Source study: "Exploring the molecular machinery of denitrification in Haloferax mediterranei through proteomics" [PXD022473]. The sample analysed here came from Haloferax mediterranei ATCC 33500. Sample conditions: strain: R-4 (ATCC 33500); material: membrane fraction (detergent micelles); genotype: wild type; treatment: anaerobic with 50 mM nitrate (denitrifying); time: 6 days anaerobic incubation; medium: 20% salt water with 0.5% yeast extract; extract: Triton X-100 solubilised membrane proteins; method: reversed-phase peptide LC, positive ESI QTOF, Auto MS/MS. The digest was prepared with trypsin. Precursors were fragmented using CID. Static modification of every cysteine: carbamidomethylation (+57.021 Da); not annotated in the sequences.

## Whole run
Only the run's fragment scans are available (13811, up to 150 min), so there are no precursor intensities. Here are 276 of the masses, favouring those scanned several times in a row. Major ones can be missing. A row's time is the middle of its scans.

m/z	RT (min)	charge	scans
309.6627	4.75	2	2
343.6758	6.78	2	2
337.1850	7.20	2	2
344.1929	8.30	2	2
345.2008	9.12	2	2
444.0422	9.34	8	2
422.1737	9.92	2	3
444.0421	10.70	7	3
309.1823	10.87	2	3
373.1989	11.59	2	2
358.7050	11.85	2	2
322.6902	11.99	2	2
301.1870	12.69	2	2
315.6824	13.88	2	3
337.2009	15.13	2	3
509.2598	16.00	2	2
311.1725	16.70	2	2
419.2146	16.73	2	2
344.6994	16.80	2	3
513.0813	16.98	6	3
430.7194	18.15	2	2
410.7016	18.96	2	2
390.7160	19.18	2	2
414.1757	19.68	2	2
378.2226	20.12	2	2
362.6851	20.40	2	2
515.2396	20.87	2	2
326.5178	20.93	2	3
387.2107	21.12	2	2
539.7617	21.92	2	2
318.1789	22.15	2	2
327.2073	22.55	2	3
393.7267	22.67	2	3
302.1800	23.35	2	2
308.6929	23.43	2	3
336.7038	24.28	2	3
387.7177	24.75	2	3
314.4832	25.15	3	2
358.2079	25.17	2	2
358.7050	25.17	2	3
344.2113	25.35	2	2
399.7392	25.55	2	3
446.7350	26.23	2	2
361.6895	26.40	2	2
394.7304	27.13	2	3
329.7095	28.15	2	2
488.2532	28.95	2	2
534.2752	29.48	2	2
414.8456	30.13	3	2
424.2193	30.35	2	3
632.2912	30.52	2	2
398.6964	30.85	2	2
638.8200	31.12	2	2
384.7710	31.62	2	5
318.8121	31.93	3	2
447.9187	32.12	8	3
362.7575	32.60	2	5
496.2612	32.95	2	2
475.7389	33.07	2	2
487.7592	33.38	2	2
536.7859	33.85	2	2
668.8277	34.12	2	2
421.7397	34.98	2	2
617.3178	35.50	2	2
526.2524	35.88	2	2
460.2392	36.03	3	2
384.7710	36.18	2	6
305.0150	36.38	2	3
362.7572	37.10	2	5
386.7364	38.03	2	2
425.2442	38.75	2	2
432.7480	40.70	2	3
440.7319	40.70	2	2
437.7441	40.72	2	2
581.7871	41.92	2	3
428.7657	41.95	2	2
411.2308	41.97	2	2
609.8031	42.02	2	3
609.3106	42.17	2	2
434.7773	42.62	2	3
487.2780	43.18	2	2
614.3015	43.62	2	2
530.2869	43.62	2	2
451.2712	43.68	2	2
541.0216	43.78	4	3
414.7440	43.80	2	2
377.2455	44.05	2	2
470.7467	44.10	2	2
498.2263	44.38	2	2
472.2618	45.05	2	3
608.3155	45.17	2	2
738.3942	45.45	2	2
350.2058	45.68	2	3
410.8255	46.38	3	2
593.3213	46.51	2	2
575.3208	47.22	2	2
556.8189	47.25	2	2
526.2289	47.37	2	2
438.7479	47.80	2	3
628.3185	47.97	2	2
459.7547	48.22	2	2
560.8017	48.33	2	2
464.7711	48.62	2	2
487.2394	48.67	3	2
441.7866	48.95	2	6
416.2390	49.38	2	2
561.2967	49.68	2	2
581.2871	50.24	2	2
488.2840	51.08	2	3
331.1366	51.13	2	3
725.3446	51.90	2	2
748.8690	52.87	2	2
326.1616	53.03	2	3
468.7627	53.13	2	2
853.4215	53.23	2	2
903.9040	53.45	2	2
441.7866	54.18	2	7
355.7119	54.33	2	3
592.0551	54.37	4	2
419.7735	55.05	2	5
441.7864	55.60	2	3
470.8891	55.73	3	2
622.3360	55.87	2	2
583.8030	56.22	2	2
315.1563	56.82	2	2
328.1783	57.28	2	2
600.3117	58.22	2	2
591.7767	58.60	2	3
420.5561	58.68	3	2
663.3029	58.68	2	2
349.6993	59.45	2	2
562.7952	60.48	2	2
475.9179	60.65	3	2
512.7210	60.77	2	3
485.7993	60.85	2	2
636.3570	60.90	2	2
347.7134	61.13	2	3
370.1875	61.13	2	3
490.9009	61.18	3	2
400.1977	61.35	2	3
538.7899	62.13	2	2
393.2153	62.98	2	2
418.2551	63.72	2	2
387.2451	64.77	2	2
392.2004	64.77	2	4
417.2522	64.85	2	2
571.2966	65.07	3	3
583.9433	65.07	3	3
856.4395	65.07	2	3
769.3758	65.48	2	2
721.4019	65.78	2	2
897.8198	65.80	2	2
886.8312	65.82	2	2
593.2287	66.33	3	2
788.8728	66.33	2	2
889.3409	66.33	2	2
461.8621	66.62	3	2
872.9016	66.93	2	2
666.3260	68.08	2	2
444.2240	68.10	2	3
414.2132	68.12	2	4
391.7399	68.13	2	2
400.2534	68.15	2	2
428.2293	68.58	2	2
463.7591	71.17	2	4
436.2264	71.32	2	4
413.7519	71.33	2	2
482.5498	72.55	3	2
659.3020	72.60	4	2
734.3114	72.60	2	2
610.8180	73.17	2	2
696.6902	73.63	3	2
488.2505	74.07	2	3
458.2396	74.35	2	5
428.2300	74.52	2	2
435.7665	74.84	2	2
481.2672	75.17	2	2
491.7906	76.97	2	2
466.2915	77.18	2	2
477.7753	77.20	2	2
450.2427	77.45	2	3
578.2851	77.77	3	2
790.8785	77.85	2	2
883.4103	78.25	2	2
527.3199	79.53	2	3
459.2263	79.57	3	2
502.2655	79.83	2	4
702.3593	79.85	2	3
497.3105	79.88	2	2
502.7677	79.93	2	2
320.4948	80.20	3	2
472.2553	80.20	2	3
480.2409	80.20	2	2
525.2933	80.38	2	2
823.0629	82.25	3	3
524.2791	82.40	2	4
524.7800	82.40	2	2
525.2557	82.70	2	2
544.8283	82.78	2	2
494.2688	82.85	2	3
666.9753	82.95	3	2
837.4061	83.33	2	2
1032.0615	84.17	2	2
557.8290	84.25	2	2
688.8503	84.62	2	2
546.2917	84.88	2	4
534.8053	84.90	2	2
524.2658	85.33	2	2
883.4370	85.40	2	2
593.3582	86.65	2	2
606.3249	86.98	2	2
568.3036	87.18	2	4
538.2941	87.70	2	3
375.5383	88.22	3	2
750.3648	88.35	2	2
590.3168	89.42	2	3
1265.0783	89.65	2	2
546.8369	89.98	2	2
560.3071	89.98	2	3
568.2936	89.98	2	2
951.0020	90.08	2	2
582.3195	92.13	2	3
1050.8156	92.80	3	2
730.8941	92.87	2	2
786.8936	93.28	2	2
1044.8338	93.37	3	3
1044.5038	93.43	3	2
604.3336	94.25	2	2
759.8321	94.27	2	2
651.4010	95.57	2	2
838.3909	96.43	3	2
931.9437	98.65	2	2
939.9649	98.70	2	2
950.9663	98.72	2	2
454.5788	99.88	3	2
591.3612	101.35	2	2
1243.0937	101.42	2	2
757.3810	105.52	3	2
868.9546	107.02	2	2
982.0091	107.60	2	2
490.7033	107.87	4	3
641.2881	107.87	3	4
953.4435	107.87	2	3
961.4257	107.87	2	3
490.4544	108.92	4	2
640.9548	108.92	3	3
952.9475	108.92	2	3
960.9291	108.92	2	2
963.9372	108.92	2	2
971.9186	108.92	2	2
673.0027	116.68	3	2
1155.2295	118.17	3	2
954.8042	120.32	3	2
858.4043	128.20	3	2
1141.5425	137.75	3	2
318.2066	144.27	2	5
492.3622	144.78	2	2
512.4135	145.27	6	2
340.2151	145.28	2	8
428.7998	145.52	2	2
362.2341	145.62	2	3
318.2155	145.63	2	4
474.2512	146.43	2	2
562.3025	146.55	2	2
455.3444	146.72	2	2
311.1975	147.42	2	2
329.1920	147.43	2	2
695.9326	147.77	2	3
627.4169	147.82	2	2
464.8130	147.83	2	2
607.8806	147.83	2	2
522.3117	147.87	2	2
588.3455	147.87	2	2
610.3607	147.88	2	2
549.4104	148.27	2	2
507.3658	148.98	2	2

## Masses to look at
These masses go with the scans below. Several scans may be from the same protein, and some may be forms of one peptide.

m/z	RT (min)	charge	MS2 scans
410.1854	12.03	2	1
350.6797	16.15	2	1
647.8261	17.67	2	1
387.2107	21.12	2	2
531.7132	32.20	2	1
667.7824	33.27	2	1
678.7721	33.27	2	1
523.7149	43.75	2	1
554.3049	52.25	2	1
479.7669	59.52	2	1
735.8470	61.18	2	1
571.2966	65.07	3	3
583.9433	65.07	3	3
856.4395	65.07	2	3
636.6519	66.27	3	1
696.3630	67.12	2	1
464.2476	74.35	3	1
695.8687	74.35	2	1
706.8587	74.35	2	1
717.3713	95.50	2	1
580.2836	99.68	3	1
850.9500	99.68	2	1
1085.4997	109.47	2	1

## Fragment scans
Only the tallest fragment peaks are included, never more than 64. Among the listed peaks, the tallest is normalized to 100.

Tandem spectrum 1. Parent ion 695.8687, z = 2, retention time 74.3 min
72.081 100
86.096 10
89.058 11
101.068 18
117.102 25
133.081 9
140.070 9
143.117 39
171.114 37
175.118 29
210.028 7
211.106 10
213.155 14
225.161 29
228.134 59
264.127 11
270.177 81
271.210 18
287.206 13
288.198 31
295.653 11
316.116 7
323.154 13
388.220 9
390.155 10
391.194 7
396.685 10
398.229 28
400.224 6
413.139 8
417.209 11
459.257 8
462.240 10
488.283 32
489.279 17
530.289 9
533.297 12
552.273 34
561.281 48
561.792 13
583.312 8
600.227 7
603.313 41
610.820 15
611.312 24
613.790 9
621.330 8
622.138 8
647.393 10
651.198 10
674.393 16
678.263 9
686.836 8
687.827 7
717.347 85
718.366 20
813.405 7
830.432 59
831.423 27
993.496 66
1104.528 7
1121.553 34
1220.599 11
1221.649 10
Interpretation: GLVQYLNDAELR (almost certain)
Protein: Small ribosomal subunit protein uS9 (rps9P, I3R8A3)
Ions assigned:
  72.081 immonium V
  86.096 immonium L/I
  143.117 a2
  171.114 b2
  175.118 y1
  228.134 VQ internal
  270.177 b3
  288.198 y2
  391.194 VQY internal
  400.224 y3-17
  488.283 y4
  552.273 y9-18^2
  561.281 y9^2
  603.313 y5
  610.820 y10^2
  674.393 b6
  717.347 y6
  813.405 y7-17
  830.432 y7
  993.496 y8
  1104.528 y9-17
  1121.553 y9

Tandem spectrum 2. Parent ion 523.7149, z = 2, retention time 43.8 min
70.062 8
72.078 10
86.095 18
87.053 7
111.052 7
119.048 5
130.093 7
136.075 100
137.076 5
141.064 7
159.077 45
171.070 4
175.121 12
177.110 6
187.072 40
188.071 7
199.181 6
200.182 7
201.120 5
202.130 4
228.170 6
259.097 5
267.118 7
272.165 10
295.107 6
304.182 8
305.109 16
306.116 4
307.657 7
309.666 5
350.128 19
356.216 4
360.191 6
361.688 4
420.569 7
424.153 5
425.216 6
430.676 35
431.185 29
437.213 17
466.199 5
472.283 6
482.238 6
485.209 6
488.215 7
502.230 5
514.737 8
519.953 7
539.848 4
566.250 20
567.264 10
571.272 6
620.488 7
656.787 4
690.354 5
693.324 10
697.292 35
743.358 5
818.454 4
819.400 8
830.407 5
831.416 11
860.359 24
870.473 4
Interpretation: DAYMEFDR (almost certain)
Protein: Small ribosomal subunit protein uS9 (rps9P, I3R8A3)
Ions assigned:
  136.075 immonium Y
  159.077 a2
  175.121 y1
  187.072 b2
  295.107 YM internal
  350.128 b3
  424.153 YME internal
  430.676 y6^2
  437.213 y3
  466.199 y7^2
  566.250 y4
  697.292 y5
  860.359 y6

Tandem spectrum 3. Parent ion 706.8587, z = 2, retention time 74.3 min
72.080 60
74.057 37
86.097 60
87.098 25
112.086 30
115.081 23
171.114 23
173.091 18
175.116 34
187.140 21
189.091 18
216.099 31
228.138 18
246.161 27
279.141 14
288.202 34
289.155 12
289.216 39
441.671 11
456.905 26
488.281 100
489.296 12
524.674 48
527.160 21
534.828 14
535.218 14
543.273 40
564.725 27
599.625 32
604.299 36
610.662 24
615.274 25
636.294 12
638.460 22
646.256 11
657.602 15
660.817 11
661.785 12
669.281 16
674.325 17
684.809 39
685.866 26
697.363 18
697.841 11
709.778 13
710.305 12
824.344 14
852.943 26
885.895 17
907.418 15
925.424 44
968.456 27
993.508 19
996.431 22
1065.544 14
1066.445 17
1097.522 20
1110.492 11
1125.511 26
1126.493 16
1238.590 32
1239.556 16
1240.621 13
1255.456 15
Interpretation: unidentified

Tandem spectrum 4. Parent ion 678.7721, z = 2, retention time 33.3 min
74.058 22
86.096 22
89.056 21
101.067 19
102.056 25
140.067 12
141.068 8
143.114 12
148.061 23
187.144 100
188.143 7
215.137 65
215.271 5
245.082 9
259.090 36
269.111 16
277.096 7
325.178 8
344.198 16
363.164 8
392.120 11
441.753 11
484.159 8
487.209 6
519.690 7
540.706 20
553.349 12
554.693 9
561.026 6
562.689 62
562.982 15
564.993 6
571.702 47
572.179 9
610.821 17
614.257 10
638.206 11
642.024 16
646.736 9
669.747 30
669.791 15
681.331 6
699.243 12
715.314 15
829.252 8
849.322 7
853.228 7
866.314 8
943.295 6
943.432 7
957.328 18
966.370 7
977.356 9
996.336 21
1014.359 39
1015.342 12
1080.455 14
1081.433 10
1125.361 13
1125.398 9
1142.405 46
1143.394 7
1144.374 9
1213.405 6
Interpretation: TIQGEEGDLDEE with a sodium ion in place of a proton (+21.982 Da); the site is not settled (highly likely)
Protein: Large ribosomal subunit protein uL29 (rpmC, I3R7Q2)
Ions assigned:
  86.096 immonium L/I
  102.056 immonium E
  148.061 y1
  187.144 a2
  215.137 b2
  259.090 y2-18
  699.243 y6
  715.314 b7
  943.432 b9
  957.328 y8
  996.336 y9-18
  1014.359 y9
  1080.455 b10
  1125.398 y10-17
  1142.405 y10

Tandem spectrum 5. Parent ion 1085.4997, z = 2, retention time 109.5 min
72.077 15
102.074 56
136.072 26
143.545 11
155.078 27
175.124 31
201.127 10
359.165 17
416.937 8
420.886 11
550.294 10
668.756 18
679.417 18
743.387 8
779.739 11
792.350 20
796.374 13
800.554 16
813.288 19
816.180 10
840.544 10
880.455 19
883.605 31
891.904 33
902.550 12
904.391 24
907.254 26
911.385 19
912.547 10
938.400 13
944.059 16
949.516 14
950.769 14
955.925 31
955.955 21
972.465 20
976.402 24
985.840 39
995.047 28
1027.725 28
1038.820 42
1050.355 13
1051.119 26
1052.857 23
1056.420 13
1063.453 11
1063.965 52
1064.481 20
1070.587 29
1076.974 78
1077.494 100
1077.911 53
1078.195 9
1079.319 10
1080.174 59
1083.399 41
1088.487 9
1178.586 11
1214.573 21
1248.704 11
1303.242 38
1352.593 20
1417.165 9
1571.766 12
Interpretation: no confident match

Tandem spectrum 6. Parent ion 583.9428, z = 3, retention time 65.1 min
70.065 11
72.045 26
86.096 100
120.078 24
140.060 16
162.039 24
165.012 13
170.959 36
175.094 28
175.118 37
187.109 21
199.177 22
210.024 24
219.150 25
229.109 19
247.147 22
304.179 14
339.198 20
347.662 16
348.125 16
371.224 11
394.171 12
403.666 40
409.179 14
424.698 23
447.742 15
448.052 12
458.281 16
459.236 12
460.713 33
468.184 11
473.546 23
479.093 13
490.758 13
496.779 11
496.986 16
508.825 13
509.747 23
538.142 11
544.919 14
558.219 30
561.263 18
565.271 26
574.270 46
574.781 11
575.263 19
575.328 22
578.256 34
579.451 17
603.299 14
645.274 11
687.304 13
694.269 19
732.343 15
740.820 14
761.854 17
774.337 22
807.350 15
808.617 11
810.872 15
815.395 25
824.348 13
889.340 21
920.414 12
Interpretation: INSQPVELVEPEMAR and a calcium ion in place of two protons (+37.947 Da), position not fixed by the fragments (less likely)
Protein: Small ribosomal subunit protein uS9 (rps9P, I3R8A3), if the peptide is right
Ions assigned:
  70.065 immonium P
  86.096 immonium L/I
  175.118 y1
  603.299 y5
  732.343 y6
  761.854 y13^2

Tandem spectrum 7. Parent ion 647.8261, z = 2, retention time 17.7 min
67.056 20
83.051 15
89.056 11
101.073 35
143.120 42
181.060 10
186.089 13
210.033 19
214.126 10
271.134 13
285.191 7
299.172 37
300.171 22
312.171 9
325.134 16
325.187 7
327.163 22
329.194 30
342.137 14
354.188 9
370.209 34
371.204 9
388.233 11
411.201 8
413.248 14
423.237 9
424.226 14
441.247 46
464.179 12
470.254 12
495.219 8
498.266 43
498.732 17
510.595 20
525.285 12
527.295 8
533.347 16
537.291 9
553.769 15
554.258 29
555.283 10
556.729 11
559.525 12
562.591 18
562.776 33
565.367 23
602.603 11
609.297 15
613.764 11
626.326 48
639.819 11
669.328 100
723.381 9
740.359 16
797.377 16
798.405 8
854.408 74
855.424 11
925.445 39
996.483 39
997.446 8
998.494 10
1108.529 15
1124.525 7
Interpretation: AVQAAGGAPENPGR (almost certain)
Protein: Large ribosomal subunit protein uL29 (rpmC, I3R7Q2)
Ions assigned:
  143.120 a2
  186.089 AGG internal
  299.172 b3
  312.171 y3-17
  329.194 y3
  370.209 b4
  413.248 a5
  423.237 b5-18
  424.226 b5-17
  441.247 b5
  495.219 PENPG internal
  498.266 b6
  527.295 a7
  553.769 y12-18^2
  554.258 y5-18
  555.283 b7
  562.776 y12^2
  609.297 b8-17
  626.326 b8
  669.328 y6
  723.381 b9
  740.359 y7
  797.377 y8
  854.408 y9
  925.445 y10
  996.483 y11
  1124.525 y12

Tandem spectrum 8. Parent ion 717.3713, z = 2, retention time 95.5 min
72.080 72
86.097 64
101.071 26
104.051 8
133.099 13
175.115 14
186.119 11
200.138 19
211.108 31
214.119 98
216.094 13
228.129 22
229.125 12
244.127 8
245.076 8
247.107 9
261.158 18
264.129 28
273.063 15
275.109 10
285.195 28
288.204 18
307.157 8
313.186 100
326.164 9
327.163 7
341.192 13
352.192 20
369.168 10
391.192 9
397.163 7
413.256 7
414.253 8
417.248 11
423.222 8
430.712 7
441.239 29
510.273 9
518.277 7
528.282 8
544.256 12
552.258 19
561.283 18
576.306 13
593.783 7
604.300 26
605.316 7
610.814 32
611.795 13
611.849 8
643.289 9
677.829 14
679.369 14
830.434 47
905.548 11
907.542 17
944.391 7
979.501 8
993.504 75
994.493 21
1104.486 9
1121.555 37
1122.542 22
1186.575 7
Relative to scan 1, the neutral mass is about 43.01 Da heavier. Shared peaks include scan 1's y2, y7, y8, y9, y9^2 and y10^2. Shifted by that mass: scan 1's b2 to 214.119, b3 to 313.186.
Interpretation: [Carbamyl]-GLVQYLNDAELR (highly likely)
Protein: Small ribosomal subunit protein uS9 (rps9P, I3R8A3)
Ions assigned:
  72.080 immonium V
  86.097 immonium L/I
  101.071 immonium Q
  214.119 b2
  285.195 a3
  288.204 y2
  313.186 b3
  417.248 y3
  441.239 b4
  561.283 y9^2
  604.300 b5
  610.814 y10^2
  830.434 y7
  993.504 y8
  1121.555 y9

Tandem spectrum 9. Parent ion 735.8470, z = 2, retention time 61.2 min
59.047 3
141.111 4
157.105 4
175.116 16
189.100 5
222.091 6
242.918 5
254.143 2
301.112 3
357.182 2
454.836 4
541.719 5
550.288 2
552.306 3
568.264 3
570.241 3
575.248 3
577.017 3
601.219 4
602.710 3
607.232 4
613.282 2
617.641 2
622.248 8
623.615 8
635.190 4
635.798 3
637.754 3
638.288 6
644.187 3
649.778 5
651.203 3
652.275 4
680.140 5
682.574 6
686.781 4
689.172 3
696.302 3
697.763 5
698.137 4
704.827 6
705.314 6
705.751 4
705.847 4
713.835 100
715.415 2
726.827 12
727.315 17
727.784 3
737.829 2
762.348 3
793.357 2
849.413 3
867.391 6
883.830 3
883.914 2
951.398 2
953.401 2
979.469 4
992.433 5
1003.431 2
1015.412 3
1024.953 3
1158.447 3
Interpretation: not identified

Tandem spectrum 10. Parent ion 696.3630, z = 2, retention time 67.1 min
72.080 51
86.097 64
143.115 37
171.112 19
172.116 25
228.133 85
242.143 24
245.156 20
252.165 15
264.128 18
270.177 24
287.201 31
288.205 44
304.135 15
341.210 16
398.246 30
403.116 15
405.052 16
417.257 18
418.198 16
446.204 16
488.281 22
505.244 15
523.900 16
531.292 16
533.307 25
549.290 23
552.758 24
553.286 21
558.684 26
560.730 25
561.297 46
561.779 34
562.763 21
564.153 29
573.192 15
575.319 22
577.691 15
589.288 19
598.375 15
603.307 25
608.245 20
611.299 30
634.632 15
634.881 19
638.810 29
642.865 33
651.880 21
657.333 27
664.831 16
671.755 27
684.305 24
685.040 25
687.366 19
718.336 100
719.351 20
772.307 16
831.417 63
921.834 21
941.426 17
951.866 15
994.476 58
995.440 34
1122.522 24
Compared with scan 1, this peptide measures about 0.99 Da heavier. Shared peaks include scan 1's b2, b3, y2, y4 and y5. Moved by the same mass, divided by the ion's charge: that scan's y6 to 718.336, y7 to 831.417, y8 to 994.476, y9 to 1122.522, y9^2 to 561.779.
Interpretation: GLVQYLN[Deamidated]DAELR (almost certain)
Protein: Small ribosomal subunit protein uS9 (rps9P, I3R8A3)
Ions assigned:
  72.080 immonium V
  86.097 immonium L/I
  143.115 a2
  171.112 b2
  228.133 VQ internal
  270.177 b3
  288.205 y2
  398.246 b4
  488.281 y4
  533.307 a5
  561.297 b5
  561.779 y9^2
  603.307 y5
  611.299 y10^2
  687.366 p-18^2
  718.336 y6
  831.417 y7
  994.476 y8
  1122.522 y9

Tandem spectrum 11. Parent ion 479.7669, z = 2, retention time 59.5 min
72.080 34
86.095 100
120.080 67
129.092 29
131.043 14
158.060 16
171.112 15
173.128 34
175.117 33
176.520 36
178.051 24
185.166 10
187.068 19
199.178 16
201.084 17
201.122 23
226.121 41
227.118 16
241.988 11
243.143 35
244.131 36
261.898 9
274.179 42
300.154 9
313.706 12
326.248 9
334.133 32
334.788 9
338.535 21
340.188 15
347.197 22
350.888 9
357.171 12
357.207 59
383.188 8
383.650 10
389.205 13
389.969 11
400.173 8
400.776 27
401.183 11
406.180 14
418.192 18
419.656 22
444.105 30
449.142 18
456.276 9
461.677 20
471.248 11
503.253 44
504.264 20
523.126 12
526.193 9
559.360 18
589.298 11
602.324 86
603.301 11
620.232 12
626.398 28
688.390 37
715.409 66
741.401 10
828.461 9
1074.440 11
Interpretation: [Carbamyl]-SLLVNDVR (highly likely)
Protein: Small ribosomal subunit protein uS9 (rps9P, I3R8A3)
Ions assigned:
  72.080 immonium V
  86.095 immonium L/I
  131.043 b1
  175.117 y1
  226.121 b2-18
  244.131 b2
  357.207 b3
  389.205 y3
  456.276 b4
  471.248 p-17^2
  503.253 y4
  602.324 y5
  715.409 y6

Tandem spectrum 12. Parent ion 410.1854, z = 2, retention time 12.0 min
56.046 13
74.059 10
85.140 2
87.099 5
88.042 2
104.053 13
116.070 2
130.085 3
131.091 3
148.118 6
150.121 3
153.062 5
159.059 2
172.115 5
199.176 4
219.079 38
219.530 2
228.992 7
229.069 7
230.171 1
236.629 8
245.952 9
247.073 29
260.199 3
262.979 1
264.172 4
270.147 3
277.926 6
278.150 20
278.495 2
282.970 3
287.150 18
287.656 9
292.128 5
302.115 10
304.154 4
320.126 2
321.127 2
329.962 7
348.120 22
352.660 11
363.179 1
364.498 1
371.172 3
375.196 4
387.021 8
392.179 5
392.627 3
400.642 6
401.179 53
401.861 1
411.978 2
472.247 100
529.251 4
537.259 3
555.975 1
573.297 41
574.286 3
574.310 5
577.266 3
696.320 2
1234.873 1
Interpretation: DMTPAER (about even)
Protein: Large ribosomal subunit protein uL29 (rpmC, I3R7Q2), if the peptide is right
Ions assigned:
  74.059 immonium T
  104.053 immonium M
  219.079 a2
  236.629 y4^2
  247.073 b2
  278.150 y5-18^2
  287.150 y5^2
  304.154 y2
  320.126 a3
  348.120 b3
  375.196 y3
  401.179 p-18^2
  472.247 y4
  573.297 y5

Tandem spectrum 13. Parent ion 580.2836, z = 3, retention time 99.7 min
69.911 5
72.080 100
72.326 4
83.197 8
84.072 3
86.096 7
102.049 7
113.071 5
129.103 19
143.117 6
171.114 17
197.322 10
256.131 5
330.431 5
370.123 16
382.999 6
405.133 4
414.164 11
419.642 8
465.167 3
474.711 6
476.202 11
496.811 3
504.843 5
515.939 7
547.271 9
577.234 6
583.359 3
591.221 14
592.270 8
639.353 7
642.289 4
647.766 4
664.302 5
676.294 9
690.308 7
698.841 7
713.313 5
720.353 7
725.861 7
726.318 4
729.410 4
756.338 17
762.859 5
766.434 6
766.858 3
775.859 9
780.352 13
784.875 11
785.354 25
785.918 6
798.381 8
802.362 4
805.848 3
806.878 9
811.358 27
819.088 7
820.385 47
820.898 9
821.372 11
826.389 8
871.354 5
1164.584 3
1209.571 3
Interpretation: no confident match

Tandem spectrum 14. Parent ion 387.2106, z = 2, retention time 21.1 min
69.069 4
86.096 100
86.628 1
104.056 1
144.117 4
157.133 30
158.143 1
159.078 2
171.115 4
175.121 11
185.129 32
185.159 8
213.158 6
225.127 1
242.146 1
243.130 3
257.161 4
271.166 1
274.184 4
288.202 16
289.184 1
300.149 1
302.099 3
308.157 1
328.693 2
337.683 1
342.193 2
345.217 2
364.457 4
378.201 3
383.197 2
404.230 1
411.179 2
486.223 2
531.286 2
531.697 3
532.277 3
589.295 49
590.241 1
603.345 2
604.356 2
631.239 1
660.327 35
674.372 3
Interpretation: IAGEDLR (highly likely)
Protein: Small ribosomal subunit protein uS9 (rps9P, I3R8A3)
Ions assigned:
  86.096 immonium L/I
  157.133 a2
  175.121 y1
  185.129 b2
  242.146 b3
  288.202 y2
  302.099 GED internal
  378.201 p-18^2
  486.223 b5
  532.277 y4
  589.295 y5
  660.327 y6

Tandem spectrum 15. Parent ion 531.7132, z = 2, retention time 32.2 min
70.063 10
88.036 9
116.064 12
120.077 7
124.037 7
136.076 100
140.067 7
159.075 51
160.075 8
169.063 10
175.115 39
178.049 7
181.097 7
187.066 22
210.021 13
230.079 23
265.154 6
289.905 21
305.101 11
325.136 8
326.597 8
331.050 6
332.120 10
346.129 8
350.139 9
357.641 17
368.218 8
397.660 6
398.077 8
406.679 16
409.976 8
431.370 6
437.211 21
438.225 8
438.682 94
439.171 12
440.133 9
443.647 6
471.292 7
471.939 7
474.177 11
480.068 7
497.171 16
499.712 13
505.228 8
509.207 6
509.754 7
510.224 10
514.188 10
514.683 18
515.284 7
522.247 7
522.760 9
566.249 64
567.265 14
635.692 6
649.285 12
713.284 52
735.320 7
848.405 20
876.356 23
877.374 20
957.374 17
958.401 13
Against scan 2, the neutral mass is about 16.00 Da heavier. Shared peaks include scan 2's y3 and y4. Moved by the same mass, divided by the ion's charge: that scan's y5 to 713.284, y6 to 876.356, y6^2 to 438.682.
Interpretation: DAYM[Oxidation]EFDR (highly likely)
Protein: Small ribosomal subunit protein uS9 (rps9P, I3R8A3)
Ions assigned:
  136.076 immonium Y
  159.075 a2
  169.063 b2-18
  332.120 b3-18
  350.139 b3
  437.211 y3
  438.682 y6^2
  497.171 b4
  499.712 p-64^2
  566.249 y4
  713.284 y5
  876.356 y6

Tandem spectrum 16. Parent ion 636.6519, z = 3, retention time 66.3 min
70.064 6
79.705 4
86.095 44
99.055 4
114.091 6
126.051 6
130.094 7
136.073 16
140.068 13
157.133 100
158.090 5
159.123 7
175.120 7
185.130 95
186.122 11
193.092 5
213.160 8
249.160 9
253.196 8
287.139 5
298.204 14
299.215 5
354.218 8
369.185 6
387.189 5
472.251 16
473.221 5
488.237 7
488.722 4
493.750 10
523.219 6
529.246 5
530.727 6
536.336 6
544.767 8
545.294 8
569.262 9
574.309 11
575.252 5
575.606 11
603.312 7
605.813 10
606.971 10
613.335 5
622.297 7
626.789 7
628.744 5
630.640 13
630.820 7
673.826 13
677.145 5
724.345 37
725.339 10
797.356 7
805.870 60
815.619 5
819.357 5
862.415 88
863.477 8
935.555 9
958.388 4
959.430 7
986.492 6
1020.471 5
Interpretation: AILYTEEIRDMTPAER (almost certain)
Protein: Large ribosomal subunit protein uL29 (rpmC, I3R7Q2)
Ions assigned:
  70.064 immonium P
  86.095 immonium L/I
  136.073 immonium Y
  157.133 a2
  158.090 y1-17
  175.120 y1
  185.130 b2
  287.139 y2-17
  472.251 y4
  473.221 TEEI internal
  488.237 y8^2
  545.294 b9^2
  673.826 y11^2
  724.345 y12^2
  797.356 y13-17^2
  805.870 y13^2
  819.357 y7
  862.415 y14^2

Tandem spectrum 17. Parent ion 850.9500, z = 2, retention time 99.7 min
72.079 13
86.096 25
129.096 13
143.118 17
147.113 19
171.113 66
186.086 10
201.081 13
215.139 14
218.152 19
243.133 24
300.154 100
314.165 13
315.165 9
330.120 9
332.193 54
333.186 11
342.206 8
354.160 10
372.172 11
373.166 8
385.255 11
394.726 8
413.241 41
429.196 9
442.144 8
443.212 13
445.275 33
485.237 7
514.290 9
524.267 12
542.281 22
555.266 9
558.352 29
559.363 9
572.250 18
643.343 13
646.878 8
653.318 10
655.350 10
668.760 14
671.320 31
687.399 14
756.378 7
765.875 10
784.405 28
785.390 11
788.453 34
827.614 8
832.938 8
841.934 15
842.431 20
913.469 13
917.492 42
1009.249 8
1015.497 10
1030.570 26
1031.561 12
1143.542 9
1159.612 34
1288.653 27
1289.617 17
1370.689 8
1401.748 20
Interpretation: VAELEELETELLNAK (almost certain)
Protein: Large ribosomal subunit protein uL29 (rpmC, I3R7Q2)
Ions assigned:
  72.079 immonium V
  86.096 immonium L/I
  143.118 a2
  147.113 y1
  171.113 b2
  186.086 NA internal
  215.139 EL-28 internal
  218.152 y2
  243.133 EL internal
  300.154 b3
  315.165 y3-17
  332.193 y3
  394.726 y7^2
  413.241 b4
  443.212 AELE internal
  445.275 y4
  514.290 a5
  524.267 b5-18
  542.281 b5
  558.352 y5
  653.318 b6-18
  671.320 b6
  687.399 y6
  784.405 b7
  788.453 y7
  841.934 p-18^2
  842.431 p-17^2
  913.469 b8
  917.492 y8
  1030.570 y9
  1143.542 b10
  1159.612 y10
  1288.653 y11
  1401.748 y12

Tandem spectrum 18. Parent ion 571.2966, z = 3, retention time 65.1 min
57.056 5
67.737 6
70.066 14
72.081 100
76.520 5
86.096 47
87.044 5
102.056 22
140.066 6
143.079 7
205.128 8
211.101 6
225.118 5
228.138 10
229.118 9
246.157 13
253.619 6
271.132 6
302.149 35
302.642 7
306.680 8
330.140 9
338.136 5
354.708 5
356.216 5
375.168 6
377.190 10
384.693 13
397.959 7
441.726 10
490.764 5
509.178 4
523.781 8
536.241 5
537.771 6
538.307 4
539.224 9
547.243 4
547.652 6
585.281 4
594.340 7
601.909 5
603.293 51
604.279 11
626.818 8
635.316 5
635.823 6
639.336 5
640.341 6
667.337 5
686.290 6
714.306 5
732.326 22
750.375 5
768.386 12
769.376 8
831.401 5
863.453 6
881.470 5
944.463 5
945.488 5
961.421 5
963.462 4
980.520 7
Interpretation: INSQPVELVEPEMAR (highly likely)
Protein: Small ribosomal subunit protein uS9 (rps9P, I3R8A3)
Ions assigned:
  70.066 immonium P
  72.081 immonium V
  86.096 immonium L/I
  102.056 immonium E
  228.138 b2
  229.118 VE internal
  246.157 y2
  253.619 y4^2
  302.149 y5^2
  330.140 NSQ internal
  377.190 y3
  585.281 y5-18
  603.293 y5
  626.818 y11-17^2
  635.316 y11^2
  635.823 y11^2+i
  639.336 b6
  732.326 y6
  750.375 b7-18
  768.386 b7
  831.401 y7
  863.453 b8-18
  881.470 b8

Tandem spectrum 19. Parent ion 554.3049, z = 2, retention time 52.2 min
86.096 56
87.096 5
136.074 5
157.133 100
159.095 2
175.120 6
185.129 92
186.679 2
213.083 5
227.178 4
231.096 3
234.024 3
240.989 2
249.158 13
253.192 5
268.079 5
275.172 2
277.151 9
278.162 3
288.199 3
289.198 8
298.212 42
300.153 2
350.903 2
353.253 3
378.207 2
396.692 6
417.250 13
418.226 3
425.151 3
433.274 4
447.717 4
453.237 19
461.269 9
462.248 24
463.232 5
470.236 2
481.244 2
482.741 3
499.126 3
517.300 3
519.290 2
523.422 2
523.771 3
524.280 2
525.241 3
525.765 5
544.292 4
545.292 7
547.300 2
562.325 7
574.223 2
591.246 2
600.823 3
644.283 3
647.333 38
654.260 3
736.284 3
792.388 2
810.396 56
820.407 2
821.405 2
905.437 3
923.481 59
Against scan 16, the neutral mass is about 800.34 Da lighter. Recurring here: scan 16's b2 and y1. Moved by the same mass, divided by the ion's charge: scan 16's y14^2 to 462.248 (y7^2 here).
Interpretation: AILYTEEIR (almost certain)
Protein: Large ribosomal subunit protein uL29 (rpmC, I3R7Q2)
Ions assigned:
  86.096 immonium L/I
  136.074 immonium Y
  157.133 a2
  175.120 y1
  185.129 b2
  231.096 TE internal
  288.199 y2
  298.212 b3
  396.692 y6-18^2
  417.250 y3
  453.237 y7-18^2
  461.269 b4
  462.248 y7^2
  545.292 p-18^2
  562.325 b5
  647.333 y5
  792.388 y6-18
  810.396 y6
  820.407 b7
  923.481 y7

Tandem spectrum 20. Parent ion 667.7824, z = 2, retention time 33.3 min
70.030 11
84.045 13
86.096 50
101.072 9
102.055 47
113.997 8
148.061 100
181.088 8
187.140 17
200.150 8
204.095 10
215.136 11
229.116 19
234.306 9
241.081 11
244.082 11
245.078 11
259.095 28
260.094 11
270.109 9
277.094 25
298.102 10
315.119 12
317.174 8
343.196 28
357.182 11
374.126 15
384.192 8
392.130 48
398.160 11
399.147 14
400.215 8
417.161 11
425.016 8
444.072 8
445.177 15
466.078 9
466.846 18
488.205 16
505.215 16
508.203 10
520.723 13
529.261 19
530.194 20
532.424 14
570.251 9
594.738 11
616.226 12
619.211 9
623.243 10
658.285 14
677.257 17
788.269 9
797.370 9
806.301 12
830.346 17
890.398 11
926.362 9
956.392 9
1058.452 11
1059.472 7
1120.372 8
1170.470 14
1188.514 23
Against scan 4, this peptide measures about 21.98 Da lighter. The peaks in common include that scan's b2 and y1. Moved by the same mass: scan 4's b10 to 1058.452, y6 to 677.257.
Interpretation: TIQGEEGDLDEE (almost certain)
Protein: Large ribosomal subunit protein uL29 (rpmC, I3R7Q2)
Ions assigned:
  84.045 immonium E-18
  86.096 immonium L/I
  101.072 immonium Q
  102.055 immonium E
  148.061 y1
  215.136 b2
  259.095 y2-18
  343.196 b3
  374.126 y3-18
  392.130 y3
  400.215 b4
  505.215 y4
  529.261 b5
  677.257 y6
  806.301 y7
  830.346 b8
  1058.452 b10
  1170.470 b11-17

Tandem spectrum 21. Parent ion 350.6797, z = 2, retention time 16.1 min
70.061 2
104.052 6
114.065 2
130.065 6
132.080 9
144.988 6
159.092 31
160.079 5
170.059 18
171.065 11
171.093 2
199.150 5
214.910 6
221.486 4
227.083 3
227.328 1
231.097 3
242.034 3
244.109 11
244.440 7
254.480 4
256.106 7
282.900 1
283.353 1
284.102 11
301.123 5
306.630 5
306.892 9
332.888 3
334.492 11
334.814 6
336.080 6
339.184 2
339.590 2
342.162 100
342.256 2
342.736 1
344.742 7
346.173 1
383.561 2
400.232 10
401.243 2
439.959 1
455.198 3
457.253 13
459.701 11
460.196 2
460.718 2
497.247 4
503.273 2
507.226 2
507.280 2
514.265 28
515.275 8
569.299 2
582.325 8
Interpretation: WGGPGAR (highly likely)
Protein: Small ribosomal subunit protein uS9 (rps9P, I3R8A3)
Ions assigned:
  159.092 immonium W
  244.109 b2
  342.162 p-17^2
  400.232 y4
  455.198 b5
  457.253 y5
  497.247 y6-17

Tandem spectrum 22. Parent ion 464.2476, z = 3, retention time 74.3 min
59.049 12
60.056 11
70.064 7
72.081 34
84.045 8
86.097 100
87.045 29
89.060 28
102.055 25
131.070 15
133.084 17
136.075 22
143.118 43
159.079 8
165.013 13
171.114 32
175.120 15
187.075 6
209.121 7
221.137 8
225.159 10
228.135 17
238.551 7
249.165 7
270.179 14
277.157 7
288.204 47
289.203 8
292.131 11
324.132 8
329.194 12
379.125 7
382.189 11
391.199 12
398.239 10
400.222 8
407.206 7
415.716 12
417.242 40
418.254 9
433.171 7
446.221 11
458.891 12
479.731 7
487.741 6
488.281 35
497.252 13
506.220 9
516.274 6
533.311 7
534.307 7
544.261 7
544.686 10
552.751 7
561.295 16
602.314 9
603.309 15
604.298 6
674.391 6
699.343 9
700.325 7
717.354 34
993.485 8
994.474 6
The same neutral mass as scan 1, at another charge and at about the same time. Shared peaks include that scan's b3, b6, y1, y2, y4, y5, y6 and y8.
Interpretation: GLVQYLNDAELR (almost certain)
Protein: Small ribosomal subunit protein uS9 (rps9P, I3R8A3)
Ions assigned:
  72.081 immonium V
  84.045 immonium E-18
  86.097 immonium L/I
  102.055 immonium E
  136.075 immonium Y
  143.118 a2
  171.114 b2
  175.120 y1
  228.135 VQ internal
  270.179 b3
  277.157 YL internal
  288.204 y2
  292.131 QY internal
  391.199 VQY internal
  398.239 b4
  400.222 y3-17
  407.206 y7-17^2
  415.716 y7^2
  417.242 y3
  488.281 y4
  497.252 y8^2
  506.220 YLND internal
  533.311 a5
  561.295 b5
  602.314 y10-17^2
  603.309 y5
  674.391 b6
  699.343 y6-18
  700.325 y6-17
  717.354 y6
  993.485 y8

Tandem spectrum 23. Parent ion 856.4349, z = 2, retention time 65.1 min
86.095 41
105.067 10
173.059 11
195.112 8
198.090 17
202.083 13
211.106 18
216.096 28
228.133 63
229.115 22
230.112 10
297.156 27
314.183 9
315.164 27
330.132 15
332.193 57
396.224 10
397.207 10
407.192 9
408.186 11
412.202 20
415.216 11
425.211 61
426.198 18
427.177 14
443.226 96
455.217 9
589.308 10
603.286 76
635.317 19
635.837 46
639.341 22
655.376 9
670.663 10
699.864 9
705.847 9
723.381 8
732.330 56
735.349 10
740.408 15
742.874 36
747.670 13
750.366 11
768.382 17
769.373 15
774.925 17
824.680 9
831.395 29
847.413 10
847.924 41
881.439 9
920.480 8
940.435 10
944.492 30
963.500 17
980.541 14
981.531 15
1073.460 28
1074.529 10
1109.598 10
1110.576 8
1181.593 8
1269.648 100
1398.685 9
Same neutral mass as scan 18, in a different charge state and at about the same time. The peaks in common include that scan's b2, b6, b7, y5, y6, y7 and y11^2.
Interpretation: INSQPVELVEPEMAR (almost certain)
Protein: Small ribosomal subunit protein uS9 (rps9P, I3R8A3)
Ions assigned:
  86.095 immonium L/I
  202.083 NS internal
  211.106 b2-17
  216.096 SQ internal
  228.133 b2
  229.115 VE internal
  297.156 b3-18
  315.164 b3
  407.192 y7-18^2
  425.211 b4-18
  426.198 b4-17
  443.226 b4
  603.286 y5
  635.317 y11^2
  639.341 b6
  732.330 y6
  742.874 y13^2
  750.366 b7-18
  768.382 b7
  831.395 y7
  847.413 p-18^2
  847.924 p-17^2
  944.492 y8
  963.500 b9-17
  980.541 b9
  1109.598 b10
  1269.648 y11

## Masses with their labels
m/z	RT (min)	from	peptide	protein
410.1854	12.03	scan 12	DMTPAER (uncertain)	rpmC, if the peptide is right
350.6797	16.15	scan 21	WGGPGAR	rps9P
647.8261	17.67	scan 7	AVQAAGGAPENPGR	rpmC
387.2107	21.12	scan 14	IAGEDLR	rps9P
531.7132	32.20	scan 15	DAYM[Oxidation]EFDR	rps9P
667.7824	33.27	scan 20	TIQGEEGDLDEE	rpmC
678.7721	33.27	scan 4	TIQGEEGDLDEE, carrying a sodium ion in place of a proton (+21.982 Da) at an undetermined site	rpmC
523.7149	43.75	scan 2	DAYMEFDR	rps9P
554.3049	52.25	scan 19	AILYTEEIR	rpmC
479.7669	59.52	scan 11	[Carbamyl]-SLLVNDVR	rps9P
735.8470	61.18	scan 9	unknown	-
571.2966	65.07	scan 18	INSQPVELVEPEMAR	rps9P
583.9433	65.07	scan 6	INSQPVELVEPEMAR and a calcium ion in place of two protons (+37.947 Da), position not fixed by the fragments (only a guess)	rps9P, if the peptide is right
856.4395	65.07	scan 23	INSQPVELVEPEMAR	rps9P
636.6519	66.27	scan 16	AILYTEEIRDMTPAER	rpmC
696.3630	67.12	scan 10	GLVQYLN[Deamidated]DAELR	rps9P
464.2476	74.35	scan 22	GLVQYLNDAELR	rps9P
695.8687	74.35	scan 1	GLVQYLNDAELR	rps9P
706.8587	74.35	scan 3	unknown	-
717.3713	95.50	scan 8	[Carbamyl]-GLVQYLNDAELR	rps9P
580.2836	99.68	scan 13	unknown	-
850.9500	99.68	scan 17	VAELEELETELLNAK	rpmC
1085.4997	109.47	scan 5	unknown	-

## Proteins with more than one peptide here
- Scans 1, 2, 8, 10, 11, 14, 15, 18, 21, 22 and 23: 6 peptides of Small ribosomal subunit protein uS9 (rps9P, I3R8A3). These scans cover residues 27-41, 50-56, 84-111 and 118-124 of its 132 residues. Scan 6 may belong here too.
- Scans 4, 7, 16, 17, 19 and 20: 5 peptides of Large ribosomal subunit protein uL29 (rpmC, I3R7Q2). These scans cover residues 2-46 and 59-70 of its 70 residues. Scan 12 may belong here too.